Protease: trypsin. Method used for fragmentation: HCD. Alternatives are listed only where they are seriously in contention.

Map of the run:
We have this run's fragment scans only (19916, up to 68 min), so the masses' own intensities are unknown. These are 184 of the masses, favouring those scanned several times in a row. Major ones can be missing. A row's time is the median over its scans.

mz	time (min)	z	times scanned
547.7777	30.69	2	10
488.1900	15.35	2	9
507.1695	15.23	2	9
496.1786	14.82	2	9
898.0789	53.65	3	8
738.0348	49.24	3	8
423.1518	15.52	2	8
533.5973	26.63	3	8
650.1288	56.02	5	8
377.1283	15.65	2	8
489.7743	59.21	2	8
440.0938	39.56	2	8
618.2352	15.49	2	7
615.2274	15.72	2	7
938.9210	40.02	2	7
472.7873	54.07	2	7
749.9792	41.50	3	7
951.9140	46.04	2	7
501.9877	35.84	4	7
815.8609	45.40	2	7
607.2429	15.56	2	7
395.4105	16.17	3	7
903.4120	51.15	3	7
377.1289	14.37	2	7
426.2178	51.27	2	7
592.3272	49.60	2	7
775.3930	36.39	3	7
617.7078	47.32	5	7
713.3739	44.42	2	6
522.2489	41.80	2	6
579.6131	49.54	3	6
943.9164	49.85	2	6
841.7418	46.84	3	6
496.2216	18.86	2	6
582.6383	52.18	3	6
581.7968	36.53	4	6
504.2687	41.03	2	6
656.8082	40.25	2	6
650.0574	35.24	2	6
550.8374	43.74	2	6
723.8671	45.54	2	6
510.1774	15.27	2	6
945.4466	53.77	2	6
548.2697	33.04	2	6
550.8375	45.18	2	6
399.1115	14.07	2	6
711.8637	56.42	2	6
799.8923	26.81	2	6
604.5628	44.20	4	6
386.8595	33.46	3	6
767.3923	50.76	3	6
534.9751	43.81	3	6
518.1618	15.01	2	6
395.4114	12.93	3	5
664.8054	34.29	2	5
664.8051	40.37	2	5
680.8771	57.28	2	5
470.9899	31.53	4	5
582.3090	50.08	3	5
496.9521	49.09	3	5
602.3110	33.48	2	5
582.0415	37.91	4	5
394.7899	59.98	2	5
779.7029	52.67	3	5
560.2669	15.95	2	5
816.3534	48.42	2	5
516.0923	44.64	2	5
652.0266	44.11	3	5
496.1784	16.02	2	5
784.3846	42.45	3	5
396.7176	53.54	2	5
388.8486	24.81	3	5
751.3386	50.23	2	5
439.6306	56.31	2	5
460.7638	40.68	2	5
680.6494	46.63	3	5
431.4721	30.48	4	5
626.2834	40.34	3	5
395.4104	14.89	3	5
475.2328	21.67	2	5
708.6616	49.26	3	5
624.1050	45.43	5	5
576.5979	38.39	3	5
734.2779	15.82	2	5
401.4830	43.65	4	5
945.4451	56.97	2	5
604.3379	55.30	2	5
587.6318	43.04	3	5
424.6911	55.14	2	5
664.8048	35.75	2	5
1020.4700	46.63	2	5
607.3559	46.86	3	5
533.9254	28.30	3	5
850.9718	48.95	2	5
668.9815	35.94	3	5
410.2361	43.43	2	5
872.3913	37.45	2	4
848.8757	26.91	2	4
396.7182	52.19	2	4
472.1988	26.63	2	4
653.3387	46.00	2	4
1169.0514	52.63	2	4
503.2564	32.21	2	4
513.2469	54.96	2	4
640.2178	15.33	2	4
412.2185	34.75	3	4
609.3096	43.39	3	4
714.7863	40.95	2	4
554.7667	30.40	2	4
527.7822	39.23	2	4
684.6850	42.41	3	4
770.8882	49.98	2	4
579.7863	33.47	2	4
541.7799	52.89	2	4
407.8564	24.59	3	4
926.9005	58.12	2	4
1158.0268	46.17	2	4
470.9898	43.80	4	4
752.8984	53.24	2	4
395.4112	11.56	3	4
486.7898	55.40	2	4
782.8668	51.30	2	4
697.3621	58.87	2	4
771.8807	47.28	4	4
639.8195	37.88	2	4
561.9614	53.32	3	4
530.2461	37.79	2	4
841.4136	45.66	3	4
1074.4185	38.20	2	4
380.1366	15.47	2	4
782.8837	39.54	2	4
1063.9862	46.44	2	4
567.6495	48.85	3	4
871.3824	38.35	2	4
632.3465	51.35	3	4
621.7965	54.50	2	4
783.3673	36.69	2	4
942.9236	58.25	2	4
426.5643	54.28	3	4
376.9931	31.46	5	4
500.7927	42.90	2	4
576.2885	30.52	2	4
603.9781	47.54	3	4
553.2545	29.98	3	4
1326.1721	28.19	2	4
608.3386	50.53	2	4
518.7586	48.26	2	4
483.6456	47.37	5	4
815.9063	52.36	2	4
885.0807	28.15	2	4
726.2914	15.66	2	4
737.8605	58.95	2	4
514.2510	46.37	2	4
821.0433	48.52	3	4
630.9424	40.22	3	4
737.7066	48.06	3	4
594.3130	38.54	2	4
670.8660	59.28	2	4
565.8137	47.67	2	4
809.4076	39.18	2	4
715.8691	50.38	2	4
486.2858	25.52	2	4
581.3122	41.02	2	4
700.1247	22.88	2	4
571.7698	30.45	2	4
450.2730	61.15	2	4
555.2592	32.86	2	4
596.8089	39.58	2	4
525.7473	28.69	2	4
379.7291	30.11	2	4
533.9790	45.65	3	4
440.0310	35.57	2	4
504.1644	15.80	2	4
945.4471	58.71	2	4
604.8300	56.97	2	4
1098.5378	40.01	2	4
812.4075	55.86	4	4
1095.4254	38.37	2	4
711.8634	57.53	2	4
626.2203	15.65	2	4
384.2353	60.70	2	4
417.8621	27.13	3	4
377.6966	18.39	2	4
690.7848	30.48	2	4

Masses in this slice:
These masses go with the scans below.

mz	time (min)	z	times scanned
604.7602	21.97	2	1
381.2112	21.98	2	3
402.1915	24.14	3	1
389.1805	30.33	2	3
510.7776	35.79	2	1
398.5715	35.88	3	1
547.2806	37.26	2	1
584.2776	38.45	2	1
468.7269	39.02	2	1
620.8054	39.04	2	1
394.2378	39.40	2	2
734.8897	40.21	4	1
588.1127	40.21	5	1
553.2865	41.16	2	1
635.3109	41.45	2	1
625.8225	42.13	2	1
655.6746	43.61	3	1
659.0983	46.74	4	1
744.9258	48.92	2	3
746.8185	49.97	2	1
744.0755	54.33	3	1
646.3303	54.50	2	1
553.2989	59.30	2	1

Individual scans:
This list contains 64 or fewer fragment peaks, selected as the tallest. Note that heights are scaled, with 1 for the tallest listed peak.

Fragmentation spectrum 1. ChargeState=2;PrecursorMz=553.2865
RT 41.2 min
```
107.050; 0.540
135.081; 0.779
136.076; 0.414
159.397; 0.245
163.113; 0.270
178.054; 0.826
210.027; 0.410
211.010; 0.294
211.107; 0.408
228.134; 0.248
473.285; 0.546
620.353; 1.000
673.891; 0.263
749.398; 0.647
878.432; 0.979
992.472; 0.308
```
Annotated peaks:
y4: 473.285
y5: 620.353
y6: 749.398
y7: 878.432
y8: 992.472
b2: 228.134
b2-NH3: 211.107
Call: LNEEFANLR
Match probability: 99%

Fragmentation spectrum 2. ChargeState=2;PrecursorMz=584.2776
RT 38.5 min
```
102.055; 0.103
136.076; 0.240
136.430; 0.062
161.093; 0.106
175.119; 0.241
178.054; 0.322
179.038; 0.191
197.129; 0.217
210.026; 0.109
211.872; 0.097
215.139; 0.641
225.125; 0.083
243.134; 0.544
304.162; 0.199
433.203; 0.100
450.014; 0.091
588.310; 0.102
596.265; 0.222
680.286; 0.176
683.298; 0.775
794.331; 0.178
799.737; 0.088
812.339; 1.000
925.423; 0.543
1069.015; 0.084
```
Annotated peaks:
y1: 175.119
y2: 304.162
y3: 433.203
y4: 596.265
y5: 683.298
y6: 812.339
y7: 925.423
b2: 243.134
y6-H2O: 794.331
b2-H2O: 225.125
a1: 102.055
a2: 215.139
imm(Y): 136.076
Call: ELIESYEER
Match probability: 99%

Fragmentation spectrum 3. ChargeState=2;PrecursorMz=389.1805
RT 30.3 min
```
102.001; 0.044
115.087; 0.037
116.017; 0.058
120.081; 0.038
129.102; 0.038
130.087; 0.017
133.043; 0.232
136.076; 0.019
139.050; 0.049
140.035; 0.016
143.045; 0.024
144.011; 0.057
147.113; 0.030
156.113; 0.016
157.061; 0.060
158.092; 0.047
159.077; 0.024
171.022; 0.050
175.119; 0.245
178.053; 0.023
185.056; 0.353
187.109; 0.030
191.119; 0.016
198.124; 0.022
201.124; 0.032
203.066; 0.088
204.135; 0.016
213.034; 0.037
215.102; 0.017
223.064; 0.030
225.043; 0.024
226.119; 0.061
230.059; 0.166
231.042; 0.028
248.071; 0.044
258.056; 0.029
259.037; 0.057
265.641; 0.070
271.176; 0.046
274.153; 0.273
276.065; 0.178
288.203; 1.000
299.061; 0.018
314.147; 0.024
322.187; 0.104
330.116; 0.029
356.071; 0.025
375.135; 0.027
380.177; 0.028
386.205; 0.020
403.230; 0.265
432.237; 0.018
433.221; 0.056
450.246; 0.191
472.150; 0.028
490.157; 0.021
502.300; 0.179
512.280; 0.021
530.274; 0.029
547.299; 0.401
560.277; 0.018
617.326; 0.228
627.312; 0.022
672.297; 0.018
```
Annotated peaks: none made
Call: no confident match

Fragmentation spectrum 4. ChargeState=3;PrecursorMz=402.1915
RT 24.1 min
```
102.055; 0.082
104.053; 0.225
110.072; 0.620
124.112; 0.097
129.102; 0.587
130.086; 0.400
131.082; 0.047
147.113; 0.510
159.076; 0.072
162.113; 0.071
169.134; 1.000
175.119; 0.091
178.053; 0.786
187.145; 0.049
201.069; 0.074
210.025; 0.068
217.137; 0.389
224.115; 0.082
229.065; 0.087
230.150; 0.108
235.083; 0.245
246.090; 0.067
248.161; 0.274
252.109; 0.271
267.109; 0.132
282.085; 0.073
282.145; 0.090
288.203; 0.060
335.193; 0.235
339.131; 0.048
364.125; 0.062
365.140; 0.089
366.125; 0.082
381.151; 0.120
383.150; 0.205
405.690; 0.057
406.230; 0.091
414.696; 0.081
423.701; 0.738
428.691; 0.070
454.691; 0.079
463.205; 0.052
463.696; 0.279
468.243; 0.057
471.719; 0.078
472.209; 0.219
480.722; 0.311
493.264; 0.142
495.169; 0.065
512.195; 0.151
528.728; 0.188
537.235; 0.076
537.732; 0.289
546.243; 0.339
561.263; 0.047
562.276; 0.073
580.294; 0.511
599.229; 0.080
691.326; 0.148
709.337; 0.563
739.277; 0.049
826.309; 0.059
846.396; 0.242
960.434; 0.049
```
Annotated peaks:
y1: 147.113
y2: 248.161
y3: 335.193
y4: 406.230
y5: 493.264
y6: 580.294
y7: 709.337
y8: 846.396
y8(2+): 423.701
y9: 960.434
y9(2+): 480.722
y10(2+): 546.243
y1-H2O: 129.102
y1-NH3: 130.086
y2-H2O: 230.150
y7-H2O: 691.326
y8-H2O(2+): 414.696
y9-H2O(2+): 471.719
y9-NH3(2+): 472.209
y10-H2O(2+): 537.235
y10-NH3(2+): 537.732
a2: 217.137
internal SA-CO: 131.082
internal SA: 159.076
internal NH-CO: 224.115
internal MN: 246.090
internal NH: 252.109
internal HE: 267.109
internal NHE: 381.151
internal MNH: 383.150
internal MNHE: 512.195
imm(E): 102.055
imm(M): 104.053
imm(H): 110.072
Call: LMNHESSASTK
Match probability: 99%

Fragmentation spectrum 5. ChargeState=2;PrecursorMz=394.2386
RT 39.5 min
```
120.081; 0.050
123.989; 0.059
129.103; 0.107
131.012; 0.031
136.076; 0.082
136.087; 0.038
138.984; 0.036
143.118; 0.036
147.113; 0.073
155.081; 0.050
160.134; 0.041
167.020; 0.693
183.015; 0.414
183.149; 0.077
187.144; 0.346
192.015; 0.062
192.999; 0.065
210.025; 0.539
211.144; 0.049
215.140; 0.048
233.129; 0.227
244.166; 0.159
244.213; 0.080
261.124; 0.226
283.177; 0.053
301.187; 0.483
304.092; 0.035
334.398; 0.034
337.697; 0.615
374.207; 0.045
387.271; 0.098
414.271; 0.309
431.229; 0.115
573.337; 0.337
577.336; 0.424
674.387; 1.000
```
Annotated peaks:
y1: 147.113
y2: 244.166
y3: 301.187
y4: 414.271
y5: 577.336
y6: 674.387
y6(2+): 337.697
b2: 211.144
b3: 374.207
y1-H2O: 129.103
y3-H2O: 283.177
a2: 183.149
internal GP: 155.081
internal PY-CO: 233.129
internal PY: 261.124
internal PYIG: 431.229
imm(Y): 136.076
Call: IPYIGPK
Match probability: 98%

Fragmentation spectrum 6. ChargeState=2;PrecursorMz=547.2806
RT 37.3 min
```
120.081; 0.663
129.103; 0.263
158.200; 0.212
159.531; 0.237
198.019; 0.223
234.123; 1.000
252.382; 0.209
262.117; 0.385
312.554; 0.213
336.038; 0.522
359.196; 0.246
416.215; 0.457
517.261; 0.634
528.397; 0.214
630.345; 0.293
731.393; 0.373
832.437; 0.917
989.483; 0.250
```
Annotated peaks:
y3: 359.196
y4: 416.215
y5: 517.261
y6: 630.345
y7: 731.393
y8: 832.437
b2: 262.117
y1-H2O: 129.103
a2: 234.123
imm(F): 120.081
Call: NFTTITGPDK
Match probability: 99%

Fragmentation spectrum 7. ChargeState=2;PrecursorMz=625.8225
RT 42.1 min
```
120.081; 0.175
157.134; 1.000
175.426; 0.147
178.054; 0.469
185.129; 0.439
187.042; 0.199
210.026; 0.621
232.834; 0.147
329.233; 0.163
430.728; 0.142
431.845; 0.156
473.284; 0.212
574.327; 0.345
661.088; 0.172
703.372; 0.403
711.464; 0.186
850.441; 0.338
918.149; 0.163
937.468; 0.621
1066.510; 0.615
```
Annotated peaks:
y4: 473.284
y5: 574.327
y6: 703.372
y7: 850.441
y8: 937.468
y9: 1066.510
b2: 185.129
a2: 157.134
imm(F): 120.081
Call: AIESFETANLR
Match probability: 99%

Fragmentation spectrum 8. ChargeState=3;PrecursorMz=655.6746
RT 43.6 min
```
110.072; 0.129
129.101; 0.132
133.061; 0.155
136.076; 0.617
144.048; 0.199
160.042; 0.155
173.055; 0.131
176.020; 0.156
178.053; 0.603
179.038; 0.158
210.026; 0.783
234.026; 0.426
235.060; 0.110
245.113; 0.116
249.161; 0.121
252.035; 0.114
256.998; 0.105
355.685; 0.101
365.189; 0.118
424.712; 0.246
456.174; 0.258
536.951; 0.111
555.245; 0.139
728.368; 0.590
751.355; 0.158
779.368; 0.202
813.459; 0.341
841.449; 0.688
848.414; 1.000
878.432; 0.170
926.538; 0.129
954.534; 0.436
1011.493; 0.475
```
Annotated peaks:
y6: 751.355
y7: 848.414
y7(2+): 424.712
y8: 1011.493
b7: 728.368
b8: 841.449
b9: 954.534
y1-H2O: 129.101
b7-H2O(2+): 355.685
a8: 813.459
a9: 926.538
internal PNDE: 456.174
imm(Y): 136.076
Call: TSRPNTAILYPNDEVFK
Match probability: 90%

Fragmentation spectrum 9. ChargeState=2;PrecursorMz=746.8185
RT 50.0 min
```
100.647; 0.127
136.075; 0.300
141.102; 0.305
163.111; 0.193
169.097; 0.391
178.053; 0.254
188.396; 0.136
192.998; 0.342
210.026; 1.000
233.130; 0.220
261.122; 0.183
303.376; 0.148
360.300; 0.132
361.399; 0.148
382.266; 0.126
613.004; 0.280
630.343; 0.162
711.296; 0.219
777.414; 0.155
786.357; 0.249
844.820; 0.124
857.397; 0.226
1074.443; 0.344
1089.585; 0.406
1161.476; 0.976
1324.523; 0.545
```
Annotated peaks:
y6: 786.357
y7: 857.397
y9: 1074.443
y10: 1161.476
y11: 1324.523
y12(2+): 711.296
b2: 169.097
a2: 141.102
internal PY: 261.122
imm(Y): 136.075
Call: APYSGC(cam)AMGEFFR
Match probability: 99%

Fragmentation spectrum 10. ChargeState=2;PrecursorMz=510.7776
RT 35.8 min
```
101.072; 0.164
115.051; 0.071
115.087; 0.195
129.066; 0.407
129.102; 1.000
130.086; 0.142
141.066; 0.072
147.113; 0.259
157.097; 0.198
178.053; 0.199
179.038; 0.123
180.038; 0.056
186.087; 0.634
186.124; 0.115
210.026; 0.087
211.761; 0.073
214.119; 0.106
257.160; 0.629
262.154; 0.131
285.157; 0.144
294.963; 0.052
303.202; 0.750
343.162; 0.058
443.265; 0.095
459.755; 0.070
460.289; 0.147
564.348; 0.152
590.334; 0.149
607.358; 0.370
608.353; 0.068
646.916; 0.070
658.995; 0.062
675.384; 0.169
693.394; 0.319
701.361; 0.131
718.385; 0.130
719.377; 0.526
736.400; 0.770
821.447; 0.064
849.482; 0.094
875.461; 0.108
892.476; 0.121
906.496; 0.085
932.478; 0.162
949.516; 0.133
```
Annotated peaks:
y1: 147.113
y3: 303.202
y4: 460.289
y5: 607.358
y6: 736.400
y9: 949.516
b2: 129.066
b3: 186.087
b4: 285.157
y1-H2O: 129.102
y1-NH3: 130.086
y4-NH3: 443.265
y5-NH3: 590.334
y6-H2O: 718.385
y6-NH3: 719.377
y8-NH3: 875.461
y9-NH3: 932.478
a2: 101.072
a4: 257.160
internal GG: 115.051
internal GV: 157.097
internal GGV: 214.119
internal GGVE: 343.162
Call: AGGVEFR(cit)GVK
Match probability: 90%

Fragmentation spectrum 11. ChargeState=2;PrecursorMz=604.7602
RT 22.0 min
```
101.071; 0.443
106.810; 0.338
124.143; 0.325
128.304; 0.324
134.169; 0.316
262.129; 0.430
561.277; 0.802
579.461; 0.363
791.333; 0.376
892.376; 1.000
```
Annotated peaks:
y7: 561.277
y9: 791.333
y10: 892.376
imm(Q): 101.071
Call: STQTDDGGGASGR
Match probability: 90%

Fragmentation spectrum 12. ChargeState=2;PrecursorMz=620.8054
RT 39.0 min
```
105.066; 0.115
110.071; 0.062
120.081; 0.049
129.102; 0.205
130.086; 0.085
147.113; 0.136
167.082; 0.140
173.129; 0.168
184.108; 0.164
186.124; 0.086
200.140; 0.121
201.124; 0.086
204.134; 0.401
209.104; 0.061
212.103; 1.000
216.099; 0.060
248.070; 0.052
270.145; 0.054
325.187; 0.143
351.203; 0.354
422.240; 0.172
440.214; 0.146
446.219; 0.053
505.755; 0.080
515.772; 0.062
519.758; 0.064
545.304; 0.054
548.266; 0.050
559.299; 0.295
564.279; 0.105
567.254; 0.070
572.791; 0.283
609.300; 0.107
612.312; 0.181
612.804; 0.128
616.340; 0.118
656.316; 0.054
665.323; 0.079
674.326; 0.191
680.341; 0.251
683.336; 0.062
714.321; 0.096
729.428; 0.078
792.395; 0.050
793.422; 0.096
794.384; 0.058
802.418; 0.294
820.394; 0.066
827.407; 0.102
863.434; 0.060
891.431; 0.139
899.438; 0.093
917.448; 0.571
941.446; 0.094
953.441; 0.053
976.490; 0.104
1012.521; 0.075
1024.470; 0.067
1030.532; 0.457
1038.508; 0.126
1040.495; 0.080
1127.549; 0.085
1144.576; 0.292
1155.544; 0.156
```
Annotated peaks:
y5: 609.300
y6: 680.341
y7: 793.422
y8: 953.441
y9: 1040.495
b2: 201.124
y5-CH4SO: 545.304
y6-CH4SO: 616.340
y7-CH4SO: 729.428
y9-CH4SO: 976.490
b3-H2O: 270.145
a2: 173.129
Call: SLSC(cam)LASSM(ox)IR
Match probability: 90%

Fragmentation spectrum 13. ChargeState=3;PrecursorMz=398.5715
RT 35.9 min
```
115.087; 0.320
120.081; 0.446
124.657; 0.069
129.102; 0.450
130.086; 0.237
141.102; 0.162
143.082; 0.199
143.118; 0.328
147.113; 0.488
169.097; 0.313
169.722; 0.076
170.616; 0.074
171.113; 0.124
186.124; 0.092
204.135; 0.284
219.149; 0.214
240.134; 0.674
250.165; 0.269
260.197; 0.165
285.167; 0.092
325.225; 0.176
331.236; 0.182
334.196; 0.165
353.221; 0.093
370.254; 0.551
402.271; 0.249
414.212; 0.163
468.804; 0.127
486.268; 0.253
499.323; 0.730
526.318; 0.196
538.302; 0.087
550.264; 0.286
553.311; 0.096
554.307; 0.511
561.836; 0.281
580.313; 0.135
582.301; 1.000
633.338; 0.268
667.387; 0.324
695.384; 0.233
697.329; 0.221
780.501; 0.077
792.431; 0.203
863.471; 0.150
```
Annotated peaks:
y1: 147.113
y2: 260.197
y3: 331.236
y4: 402.271
y5: 499.323
y5(2+): 250.165
y8: 780.501
y9(2+): 468.804
y10(2+): 526.318
y11(2+): 561.836
b2: 143.082
b4: 414.212
b6: 582.301
b7: 695.384
b8: 792.431
b9: 863.471
y1-H2O: 129.102
y1-NH3: 130.086
a2: 115.087
a6: 554.307
a7: 667.387
internal PA-CO: 141.102
internal PA: 169.097
internal PAA: 240.134
internal ALPA: 353.221
Call: AADRPALPAALK
Match probability: 99%

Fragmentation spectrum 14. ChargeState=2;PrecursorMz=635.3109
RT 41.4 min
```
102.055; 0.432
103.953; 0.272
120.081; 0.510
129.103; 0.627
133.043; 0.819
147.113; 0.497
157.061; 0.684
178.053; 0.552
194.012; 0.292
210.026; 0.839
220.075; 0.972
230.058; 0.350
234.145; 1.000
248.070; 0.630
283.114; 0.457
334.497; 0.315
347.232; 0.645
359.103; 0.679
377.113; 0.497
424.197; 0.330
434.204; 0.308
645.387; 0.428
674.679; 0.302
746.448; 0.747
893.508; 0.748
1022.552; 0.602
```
Annotated peaks:
y1: 147.113
y2: 234.145
y3: 347.232
y6: 645.387
y7: 746.448
y8: 893.508
y9: 1022.552
b2: 248.070
b3: 377.113
y1-H2O: 129.103
b2-H2O: 230.058
b3-H2O: 359.103
a1: 133.043
a2: 220.075
internal FTNA: 434.204
imm(E): 102.055
imm(F): 120.081
Call: C(cam)SEFTNAIISK
Match probability: 99%

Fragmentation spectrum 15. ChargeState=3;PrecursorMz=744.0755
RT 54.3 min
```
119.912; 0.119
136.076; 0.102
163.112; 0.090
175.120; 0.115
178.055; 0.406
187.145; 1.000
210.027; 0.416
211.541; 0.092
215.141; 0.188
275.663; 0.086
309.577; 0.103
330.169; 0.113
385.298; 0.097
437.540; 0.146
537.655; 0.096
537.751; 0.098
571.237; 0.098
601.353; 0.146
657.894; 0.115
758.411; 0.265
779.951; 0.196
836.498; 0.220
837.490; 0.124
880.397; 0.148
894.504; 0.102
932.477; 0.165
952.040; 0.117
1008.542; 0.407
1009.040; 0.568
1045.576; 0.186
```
Annotated peaks: none made
Call: not identified

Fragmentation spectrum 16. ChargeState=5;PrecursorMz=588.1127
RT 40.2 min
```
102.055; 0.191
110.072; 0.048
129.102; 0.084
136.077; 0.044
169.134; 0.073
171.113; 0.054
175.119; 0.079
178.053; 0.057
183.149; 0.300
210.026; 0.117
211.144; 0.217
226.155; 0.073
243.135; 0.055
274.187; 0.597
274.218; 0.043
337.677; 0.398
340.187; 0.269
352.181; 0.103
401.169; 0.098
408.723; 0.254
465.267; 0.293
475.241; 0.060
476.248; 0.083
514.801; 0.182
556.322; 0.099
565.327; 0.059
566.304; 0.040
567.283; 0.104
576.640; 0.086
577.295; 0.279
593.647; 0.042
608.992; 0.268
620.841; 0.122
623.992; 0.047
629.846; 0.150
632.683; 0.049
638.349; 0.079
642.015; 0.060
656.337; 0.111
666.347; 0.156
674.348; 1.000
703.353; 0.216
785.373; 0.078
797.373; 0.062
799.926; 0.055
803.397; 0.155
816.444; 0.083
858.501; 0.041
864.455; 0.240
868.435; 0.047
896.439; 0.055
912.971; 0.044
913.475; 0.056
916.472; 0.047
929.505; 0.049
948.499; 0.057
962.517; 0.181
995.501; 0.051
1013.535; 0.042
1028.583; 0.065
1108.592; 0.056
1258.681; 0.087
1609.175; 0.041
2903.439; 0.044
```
Annotated peaks:
y1: 175.119
y2: 274.187
y4: 476.248
y5: 577.295
y6: 674.348
y6(2+): 337.677
y7: 803.397
y8: 916.472
y9: 1013.535
b2: 226.155
b5: 566.304
b6: 703.353
b6(2+): 352.181
b7: 816.444
b7(2+): 408.723
b8: 929.505
b8(2+): 465.267
b9: 1028.583
b9(2+): 514.801
b10(2+): 565.327
b11: 1258.681
b11(2+): 629.846
b14(2+): 799.926
b15(2+): 864.455
b15(3+): 576.640
b16(2+): 912.971
b16(3+): 608.992
b17(2+): 962.517
b17(3+): 642.015
y6-H2O: 656.337
y7-H2O: 785.373
y9-H2O: 995.501
y20-H2O(2+): 1108.592
b10-H2O(2+): 556.322
b11-H2O(2+): 620.841
internal PL-CO: 183.149
internal PL: 211.144
internal LE: 243.135
internal PLE: 340.187
internal PTSD: 401.169
internal PKDEP: 567.283
internal PKDEPV: 666.347
imm(E): 102.055
imm(H): 110.072
b16(2+) 13C: 913.475
Call: KPQPDHILVTEPKDEPVPLEPTSDVR
Match probability: 99%

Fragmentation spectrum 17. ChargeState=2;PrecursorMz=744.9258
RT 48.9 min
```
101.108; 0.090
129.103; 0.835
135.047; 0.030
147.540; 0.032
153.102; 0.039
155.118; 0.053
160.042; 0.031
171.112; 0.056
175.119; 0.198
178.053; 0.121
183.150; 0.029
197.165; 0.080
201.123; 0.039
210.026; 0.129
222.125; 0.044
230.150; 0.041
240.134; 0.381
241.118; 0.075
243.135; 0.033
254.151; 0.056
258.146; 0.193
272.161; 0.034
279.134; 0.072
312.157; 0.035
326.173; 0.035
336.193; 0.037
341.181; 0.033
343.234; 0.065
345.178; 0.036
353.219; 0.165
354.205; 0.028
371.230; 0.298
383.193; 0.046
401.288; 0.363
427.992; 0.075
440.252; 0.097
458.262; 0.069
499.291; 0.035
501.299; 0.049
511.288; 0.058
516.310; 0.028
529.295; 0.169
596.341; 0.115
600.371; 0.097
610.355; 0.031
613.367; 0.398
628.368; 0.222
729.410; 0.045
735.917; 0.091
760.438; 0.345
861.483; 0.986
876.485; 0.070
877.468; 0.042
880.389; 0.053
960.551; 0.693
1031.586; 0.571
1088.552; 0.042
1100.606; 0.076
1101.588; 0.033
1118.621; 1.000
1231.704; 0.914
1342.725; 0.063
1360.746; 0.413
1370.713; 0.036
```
Annotated peaks:
y1: 175.119
y3: 401.288
y4: 516.310
y5: 613.367
y6: 760.438
y7: 861.483
y8: 960.551
y9: 1031.586
y10: 1118.621
y11: 1231.704
y12: 1360.746
b2: 258.146
b3: 371.230
b4: 458.262
b5: 529.295
b6: 628.368
b7: 729.410
b8: 876.485
b10: 1088.552
y4-NH3: 499.291
y5-NH3: 596.341
y10-H2O: 1100.606
y10-NH3: 1101.588
y12-H2O: 1342.725
b2-H2O: 240.134
b2-NH3: 241.118
b3-H2O: 353.219
b3-NH3: 354.205
b4-H2O: 440.252
b5-H2O: 511.288
b6-H2O: 610.355
a1: 101.108
a2: 230.150
a3: 343.234
a6: 600.371
p-H2O(2+): 735.917
internal AV: 171.112
internal LS: 201.123
internal EL: 243.135
internal LSA-H2O: 254.151
internal LSA: 272.161
internal PDI: 326.173
Call: KELSAVTFPDIIR
Match probability: 99%

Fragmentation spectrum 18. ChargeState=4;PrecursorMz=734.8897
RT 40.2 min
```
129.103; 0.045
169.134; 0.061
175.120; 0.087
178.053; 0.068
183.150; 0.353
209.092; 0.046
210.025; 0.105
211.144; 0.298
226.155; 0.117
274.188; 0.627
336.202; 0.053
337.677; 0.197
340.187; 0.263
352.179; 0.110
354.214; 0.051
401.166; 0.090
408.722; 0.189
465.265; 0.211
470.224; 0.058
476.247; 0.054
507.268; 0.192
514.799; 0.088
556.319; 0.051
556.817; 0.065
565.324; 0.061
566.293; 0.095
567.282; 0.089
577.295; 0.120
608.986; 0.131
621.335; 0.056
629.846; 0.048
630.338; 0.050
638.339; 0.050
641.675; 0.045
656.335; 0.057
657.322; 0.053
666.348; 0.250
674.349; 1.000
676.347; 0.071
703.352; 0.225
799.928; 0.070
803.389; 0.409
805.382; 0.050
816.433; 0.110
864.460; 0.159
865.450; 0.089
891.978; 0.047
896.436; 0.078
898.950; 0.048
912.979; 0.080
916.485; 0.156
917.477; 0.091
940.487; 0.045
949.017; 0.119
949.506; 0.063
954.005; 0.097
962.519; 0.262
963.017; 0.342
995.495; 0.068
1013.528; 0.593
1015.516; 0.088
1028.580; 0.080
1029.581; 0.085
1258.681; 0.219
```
The same neutral mass as scan 16, in a different charge state and at about the same time. The peaks in common include scan 16's y2, y4, y5, y6, y6(2+), y7, y8 and y9.
Annotated peaks:
y1: 175.120
y2: 274.188
y4: 476.247
y5: 577.295
y6: 674.349
y6(2+): 337.677
y7: 803.389
y8: 916.485
y9: 1013.528
y9(2+): 507.268
b2: 226.155
b3: 354.214
b5: 566.293
b6: 703.352
b6(2+): 352.179
b7: 816.433
b7(2+): 408.722
b8(2+): 465.265
b9: 1028.580
b9(2+): 514.799
b10(2+): 565.324
b11: 1258.681
b11(2+): 629.846
b14(2+): 799.928
b15(2+): 864.460
b16(2+): 912.979
b16(3+): 608.986
b17(2+): 962.519
y6-H2O: 656.335
y6-NH3: 657.322
b3-H2O: 336.202
b10-H2O(2+): 556.319
b11-NH3(2+): 621.335
b17-NH3(2+): 954.005
internal PL-CO: 183.150
internal PL: 211.144
internal PLE: 340.187
internal PTSD: 401.166
internal EPKD: 470.224
internal PKDEP: 567.282
internal PKDEPV: 666.348
b10-H2O(2+) 13C: 556.817
b17(2+) 13C: 963.017
b9 13C: 1029.581
Call: KPQPDHILVTEPKDEPVPLEPTSDVR
Match probability: 99%

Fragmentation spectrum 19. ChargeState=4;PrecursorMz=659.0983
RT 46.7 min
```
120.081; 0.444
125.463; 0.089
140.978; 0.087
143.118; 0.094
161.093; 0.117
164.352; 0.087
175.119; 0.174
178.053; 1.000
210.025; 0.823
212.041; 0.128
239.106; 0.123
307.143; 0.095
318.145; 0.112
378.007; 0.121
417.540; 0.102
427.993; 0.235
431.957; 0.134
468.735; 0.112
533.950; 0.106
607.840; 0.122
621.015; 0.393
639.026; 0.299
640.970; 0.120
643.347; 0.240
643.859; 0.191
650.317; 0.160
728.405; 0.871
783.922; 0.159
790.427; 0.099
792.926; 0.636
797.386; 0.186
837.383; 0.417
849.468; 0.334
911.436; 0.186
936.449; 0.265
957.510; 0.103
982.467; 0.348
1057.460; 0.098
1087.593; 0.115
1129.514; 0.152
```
Annotated peaks:
y1: 175.119
y10: 957.510
y12(2+): 607.840
y13(2+): 643.347
y15(2+): 728.405
y16(2+): 792.926
y17(2+): 849.468
b9: 837.383
b10: 936.449
b10(2+): 468.735
y16-H2O(2+): 783.922
Call: SGDHLAAANVLEGLATRPGSGATLAQR
Match probability: 90%

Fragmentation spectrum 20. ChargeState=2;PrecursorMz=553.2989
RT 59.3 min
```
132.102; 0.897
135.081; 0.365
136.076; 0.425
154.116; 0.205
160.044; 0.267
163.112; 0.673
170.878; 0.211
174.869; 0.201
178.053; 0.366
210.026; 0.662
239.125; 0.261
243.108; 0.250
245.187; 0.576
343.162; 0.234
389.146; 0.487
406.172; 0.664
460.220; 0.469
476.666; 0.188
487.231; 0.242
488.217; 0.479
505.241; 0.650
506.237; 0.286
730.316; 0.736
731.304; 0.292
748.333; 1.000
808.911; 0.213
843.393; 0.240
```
Annotated peaks:
y1: 132.102
y2: 245.187
b2: 243.108
b3: 406.172
b4: 505.241
b6: 748.333
b3-NH3: 389.146
b4-H2O: 487.231
b4-NH3: 488.217
b6-H2O: 730.316
b6-NH3: 731.304
b7-H2O: 843.393
internal VQD: 343.162
imm(Y): 136.076
Call: QNYVQDLLI
Match probability: 99%

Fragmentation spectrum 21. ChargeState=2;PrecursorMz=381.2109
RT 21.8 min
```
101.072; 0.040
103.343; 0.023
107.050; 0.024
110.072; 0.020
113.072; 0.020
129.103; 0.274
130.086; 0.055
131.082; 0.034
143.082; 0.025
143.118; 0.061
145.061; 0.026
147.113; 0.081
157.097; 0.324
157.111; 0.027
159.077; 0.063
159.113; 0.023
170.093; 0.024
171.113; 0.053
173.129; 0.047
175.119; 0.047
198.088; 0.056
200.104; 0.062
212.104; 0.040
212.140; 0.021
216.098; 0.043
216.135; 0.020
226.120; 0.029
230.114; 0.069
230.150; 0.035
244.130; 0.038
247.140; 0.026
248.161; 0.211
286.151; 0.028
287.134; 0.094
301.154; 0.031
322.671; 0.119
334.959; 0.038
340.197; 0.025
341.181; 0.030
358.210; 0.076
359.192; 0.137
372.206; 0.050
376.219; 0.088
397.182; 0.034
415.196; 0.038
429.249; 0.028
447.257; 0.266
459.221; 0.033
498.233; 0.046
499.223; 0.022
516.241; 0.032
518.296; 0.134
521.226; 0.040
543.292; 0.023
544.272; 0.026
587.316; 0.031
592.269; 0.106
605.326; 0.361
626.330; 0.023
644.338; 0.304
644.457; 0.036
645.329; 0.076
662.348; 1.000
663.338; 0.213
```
Annotated peaks:
y1: 147.113
y2: 248.161
y3: 376.219
y4: 447.257
y5: 518.296
y6: 605.326
y7: 662.348
b2: 157.097
b3: 244.130
y1-NH3: 130.086
y2-H2O: 230.150
y3-H2O: 358.210
y3-NH3: 359.192
y4-H2O: 429.249
y6-H2O: 587.316
y7-H2O: 644.338
y7-H2O(2+): 322.671
b3-H2O: 226.120
a2: 129.103
a3: 216.135
p-H2O(2+): 372.206
internal SA-CO: 131.082
internal AA: 143.082
internal GS: 145.061
internal SA: 159.077
internal GSA-H2O: 198.088
internal AQ: 200.104
internal QT-H2O: 212.104
internal GSA: 216.098
internal QT: 230.114
internal GSAA: 287.134
internal AQT: 301.154
imm(Q): 101.072
Call: VGSAAQTK
Match probability: 99%

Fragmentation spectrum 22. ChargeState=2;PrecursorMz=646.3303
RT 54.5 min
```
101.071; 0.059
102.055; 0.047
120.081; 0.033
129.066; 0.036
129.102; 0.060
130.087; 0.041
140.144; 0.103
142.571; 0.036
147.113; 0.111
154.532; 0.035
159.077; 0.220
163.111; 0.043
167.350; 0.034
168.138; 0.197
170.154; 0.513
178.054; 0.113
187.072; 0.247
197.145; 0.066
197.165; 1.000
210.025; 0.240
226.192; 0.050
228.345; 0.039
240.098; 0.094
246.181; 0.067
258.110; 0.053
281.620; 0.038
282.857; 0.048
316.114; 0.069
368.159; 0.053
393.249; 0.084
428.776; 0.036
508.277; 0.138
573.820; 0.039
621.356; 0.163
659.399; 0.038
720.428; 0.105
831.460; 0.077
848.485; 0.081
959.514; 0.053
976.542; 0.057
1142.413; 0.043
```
Annotated peaks:
y1: 147.113
y2: 246.181
y3: 393.249
y4: 508.277
y5: 621.356
y6: 720.428
y7: 848.485
y8: 976.542
b2: 187.072
b3: 316.114
y1-H2O: 129.102
y1-NH3: 130.087
y7-NH3: 831.460
y8-NH3: 959.514
a2: 159.077
imm(Q): 101.071
imm(E): 102.055
imm(F): 120.081
Call: DAEQQVLDFVK
Match probability: 99%

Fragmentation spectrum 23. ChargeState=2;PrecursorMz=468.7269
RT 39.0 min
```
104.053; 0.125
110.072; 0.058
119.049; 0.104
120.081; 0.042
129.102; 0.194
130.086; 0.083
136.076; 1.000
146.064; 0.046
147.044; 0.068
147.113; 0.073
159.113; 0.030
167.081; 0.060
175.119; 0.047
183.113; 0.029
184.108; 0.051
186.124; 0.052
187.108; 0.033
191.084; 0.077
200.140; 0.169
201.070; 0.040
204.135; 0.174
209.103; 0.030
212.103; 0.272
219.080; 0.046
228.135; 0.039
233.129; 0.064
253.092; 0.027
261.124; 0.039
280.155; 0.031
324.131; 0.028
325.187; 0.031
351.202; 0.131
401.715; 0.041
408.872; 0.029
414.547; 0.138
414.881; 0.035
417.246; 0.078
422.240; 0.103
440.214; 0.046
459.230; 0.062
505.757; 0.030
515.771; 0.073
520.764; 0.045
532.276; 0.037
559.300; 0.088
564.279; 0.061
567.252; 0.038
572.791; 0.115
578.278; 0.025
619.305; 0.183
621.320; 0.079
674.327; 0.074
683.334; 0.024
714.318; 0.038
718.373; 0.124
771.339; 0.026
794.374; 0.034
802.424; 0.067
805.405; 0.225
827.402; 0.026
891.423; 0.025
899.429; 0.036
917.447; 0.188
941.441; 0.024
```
Annotated peaks:
y1: 175.119
y3: 417.246
y4: 532.276
y5: 619.305
y6: 718.373
y7: 805.405
b2: 219.080
b2-H2O: 201.070
a2: 191.084
imm(M): 104.053
Call: MSVSDLER
Match probability: 99%

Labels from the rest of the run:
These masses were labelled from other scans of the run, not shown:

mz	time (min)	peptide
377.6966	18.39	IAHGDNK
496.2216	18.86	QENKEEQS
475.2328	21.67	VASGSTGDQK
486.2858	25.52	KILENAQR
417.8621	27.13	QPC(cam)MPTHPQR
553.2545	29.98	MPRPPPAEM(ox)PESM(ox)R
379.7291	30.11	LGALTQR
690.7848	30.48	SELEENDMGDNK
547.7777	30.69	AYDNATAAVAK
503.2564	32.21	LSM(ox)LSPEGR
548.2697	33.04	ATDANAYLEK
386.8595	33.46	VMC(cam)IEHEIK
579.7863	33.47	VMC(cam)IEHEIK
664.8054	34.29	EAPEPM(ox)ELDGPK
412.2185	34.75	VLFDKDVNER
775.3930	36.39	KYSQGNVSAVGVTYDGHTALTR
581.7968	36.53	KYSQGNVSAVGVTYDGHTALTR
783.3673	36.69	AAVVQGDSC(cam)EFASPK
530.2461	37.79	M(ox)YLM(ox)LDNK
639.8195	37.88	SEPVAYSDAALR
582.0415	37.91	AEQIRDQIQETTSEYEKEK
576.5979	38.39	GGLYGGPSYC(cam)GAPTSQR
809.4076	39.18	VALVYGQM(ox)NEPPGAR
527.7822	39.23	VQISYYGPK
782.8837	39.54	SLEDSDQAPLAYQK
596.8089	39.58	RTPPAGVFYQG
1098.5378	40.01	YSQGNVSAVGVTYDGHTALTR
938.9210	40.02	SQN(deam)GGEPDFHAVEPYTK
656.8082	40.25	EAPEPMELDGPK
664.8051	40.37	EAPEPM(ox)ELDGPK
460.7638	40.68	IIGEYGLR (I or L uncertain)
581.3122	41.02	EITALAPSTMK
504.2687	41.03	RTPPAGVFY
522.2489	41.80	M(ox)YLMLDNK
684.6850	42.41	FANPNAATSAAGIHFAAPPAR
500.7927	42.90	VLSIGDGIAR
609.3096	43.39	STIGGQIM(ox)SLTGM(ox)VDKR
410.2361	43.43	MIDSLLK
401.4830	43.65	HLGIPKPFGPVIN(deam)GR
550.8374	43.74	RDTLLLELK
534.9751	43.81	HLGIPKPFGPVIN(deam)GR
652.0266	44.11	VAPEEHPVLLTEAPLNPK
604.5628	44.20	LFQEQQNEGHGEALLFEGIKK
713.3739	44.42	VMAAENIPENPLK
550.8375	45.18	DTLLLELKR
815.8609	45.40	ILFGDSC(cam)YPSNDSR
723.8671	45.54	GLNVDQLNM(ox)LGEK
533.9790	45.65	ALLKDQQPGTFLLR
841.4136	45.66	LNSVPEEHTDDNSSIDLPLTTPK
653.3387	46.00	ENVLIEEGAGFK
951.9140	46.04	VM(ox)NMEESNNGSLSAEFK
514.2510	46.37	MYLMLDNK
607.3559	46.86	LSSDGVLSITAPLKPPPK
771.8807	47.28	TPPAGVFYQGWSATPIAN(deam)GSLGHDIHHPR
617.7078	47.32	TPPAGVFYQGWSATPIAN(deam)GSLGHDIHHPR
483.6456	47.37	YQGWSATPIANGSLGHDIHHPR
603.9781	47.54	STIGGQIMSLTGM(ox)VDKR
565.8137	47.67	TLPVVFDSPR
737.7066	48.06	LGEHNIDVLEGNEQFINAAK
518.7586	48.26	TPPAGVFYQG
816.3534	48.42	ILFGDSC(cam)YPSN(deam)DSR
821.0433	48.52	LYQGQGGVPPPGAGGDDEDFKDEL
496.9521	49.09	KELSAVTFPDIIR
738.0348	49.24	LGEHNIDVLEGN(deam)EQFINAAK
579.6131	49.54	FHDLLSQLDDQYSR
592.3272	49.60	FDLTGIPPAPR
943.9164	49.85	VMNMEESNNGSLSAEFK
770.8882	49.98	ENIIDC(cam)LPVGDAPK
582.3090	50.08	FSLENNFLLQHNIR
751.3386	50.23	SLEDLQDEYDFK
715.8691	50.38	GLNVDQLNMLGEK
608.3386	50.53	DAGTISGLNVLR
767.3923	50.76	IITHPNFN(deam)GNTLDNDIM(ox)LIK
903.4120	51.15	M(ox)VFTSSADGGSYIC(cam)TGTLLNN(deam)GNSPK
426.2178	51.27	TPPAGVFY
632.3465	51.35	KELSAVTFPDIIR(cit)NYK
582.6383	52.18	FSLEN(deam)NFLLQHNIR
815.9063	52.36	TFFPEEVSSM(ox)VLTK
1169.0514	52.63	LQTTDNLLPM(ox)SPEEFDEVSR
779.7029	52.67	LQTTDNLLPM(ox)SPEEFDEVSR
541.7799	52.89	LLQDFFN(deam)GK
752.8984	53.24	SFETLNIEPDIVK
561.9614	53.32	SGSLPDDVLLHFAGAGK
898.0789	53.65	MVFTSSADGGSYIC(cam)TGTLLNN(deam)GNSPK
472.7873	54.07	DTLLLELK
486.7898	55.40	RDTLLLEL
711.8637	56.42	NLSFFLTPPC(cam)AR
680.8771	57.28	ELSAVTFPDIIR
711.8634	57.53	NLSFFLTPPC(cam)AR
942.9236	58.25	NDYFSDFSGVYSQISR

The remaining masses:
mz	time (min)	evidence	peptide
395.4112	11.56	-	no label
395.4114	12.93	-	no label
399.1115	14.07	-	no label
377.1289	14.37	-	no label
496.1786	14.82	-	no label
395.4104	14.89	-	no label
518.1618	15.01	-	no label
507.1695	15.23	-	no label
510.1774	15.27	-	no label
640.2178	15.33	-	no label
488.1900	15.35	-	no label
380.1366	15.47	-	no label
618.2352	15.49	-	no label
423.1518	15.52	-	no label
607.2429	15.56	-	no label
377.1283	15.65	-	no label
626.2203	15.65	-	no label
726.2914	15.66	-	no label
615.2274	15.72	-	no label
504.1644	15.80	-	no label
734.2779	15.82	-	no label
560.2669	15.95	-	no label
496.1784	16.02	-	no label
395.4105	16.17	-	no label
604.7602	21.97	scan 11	STQTDDGGGASGR
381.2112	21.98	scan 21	VGSAAQTK
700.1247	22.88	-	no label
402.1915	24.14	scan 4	LMNHESSASTK
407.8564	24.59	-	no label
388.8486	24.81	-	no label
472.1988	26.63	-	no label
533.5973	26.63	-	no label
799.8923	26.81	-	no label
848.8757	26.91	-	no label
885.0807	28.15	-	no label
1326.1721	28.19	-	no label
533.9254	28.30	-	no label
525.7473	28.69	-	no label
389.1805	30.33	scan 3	no label
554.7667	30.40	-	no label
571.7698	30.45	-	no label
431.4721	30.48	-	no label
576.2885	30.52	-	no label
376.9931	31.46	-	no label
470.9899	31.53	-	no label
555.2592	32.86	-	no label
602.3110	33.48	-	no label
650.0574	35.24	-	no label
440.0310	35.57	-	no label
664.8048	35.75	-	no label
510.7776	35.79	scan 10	AGGVEFR(cit)GVK
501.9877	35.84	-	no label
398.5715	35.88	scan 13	AADRPALPAALK
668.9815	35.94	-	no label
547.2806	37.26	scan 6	NFTTITGPDK
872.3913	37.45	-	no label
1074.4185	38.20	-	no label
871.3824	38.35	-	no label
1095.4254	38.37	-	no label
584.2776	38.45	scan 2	ELIESYEER
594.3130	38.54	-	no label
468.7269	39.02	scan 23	MSVSDLER
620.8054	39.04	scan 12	SLSC(cam)LASSM(ox)IR
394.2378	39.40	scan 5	IPYIGPK
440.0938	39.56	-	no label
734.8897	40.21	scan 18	KPQPDHILVTEPKDEPVPLEPTSDVR
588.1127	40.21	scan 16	KPQPDHILVTEPKDEPVPLEPTSDVR
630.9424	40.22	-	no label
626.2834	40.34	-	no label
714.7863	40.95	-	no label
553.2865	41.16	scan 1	LNEEFANLR
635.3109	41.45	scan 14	C(cam)SEFTNAIISK
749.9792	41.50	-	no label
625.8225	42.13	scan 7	AIESFETANLR
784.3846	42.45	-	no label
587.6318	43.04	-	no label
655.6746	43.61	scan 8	TSRPNTAILYPNDEVFK
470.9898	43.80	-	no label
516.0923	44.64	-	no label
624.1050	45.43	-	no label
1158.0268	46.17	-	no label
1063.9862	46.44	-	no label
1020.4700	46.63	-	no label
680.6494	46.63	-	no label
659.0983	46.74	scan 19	SGDHLAAANVLEGLATRPGSGATLAQR
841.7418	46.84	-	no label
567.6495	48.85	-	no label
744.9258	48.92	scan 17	KELSAVTFPDIIR
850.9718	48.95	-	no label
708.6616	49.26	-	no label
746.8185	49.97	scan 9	APYSGC(cam)AMGEFFR
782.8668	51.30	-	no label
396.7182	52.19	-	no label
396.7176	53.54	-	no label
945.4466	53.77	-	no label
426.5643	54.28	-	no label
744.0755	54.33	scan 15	no label
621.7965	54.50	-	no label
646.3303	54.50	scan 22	DAEQQVLDFVK
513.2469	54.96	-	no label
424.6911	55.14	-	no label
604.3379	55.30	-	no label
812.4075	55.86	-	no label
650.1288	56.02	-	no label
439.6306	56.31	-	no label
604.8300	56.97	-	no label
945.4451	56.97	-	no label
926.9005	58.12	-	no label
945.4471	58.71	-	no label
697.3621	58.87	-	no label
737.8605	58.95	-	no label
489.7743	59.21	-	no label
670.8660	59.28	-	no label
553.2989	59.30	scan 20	QNYVQDLLI
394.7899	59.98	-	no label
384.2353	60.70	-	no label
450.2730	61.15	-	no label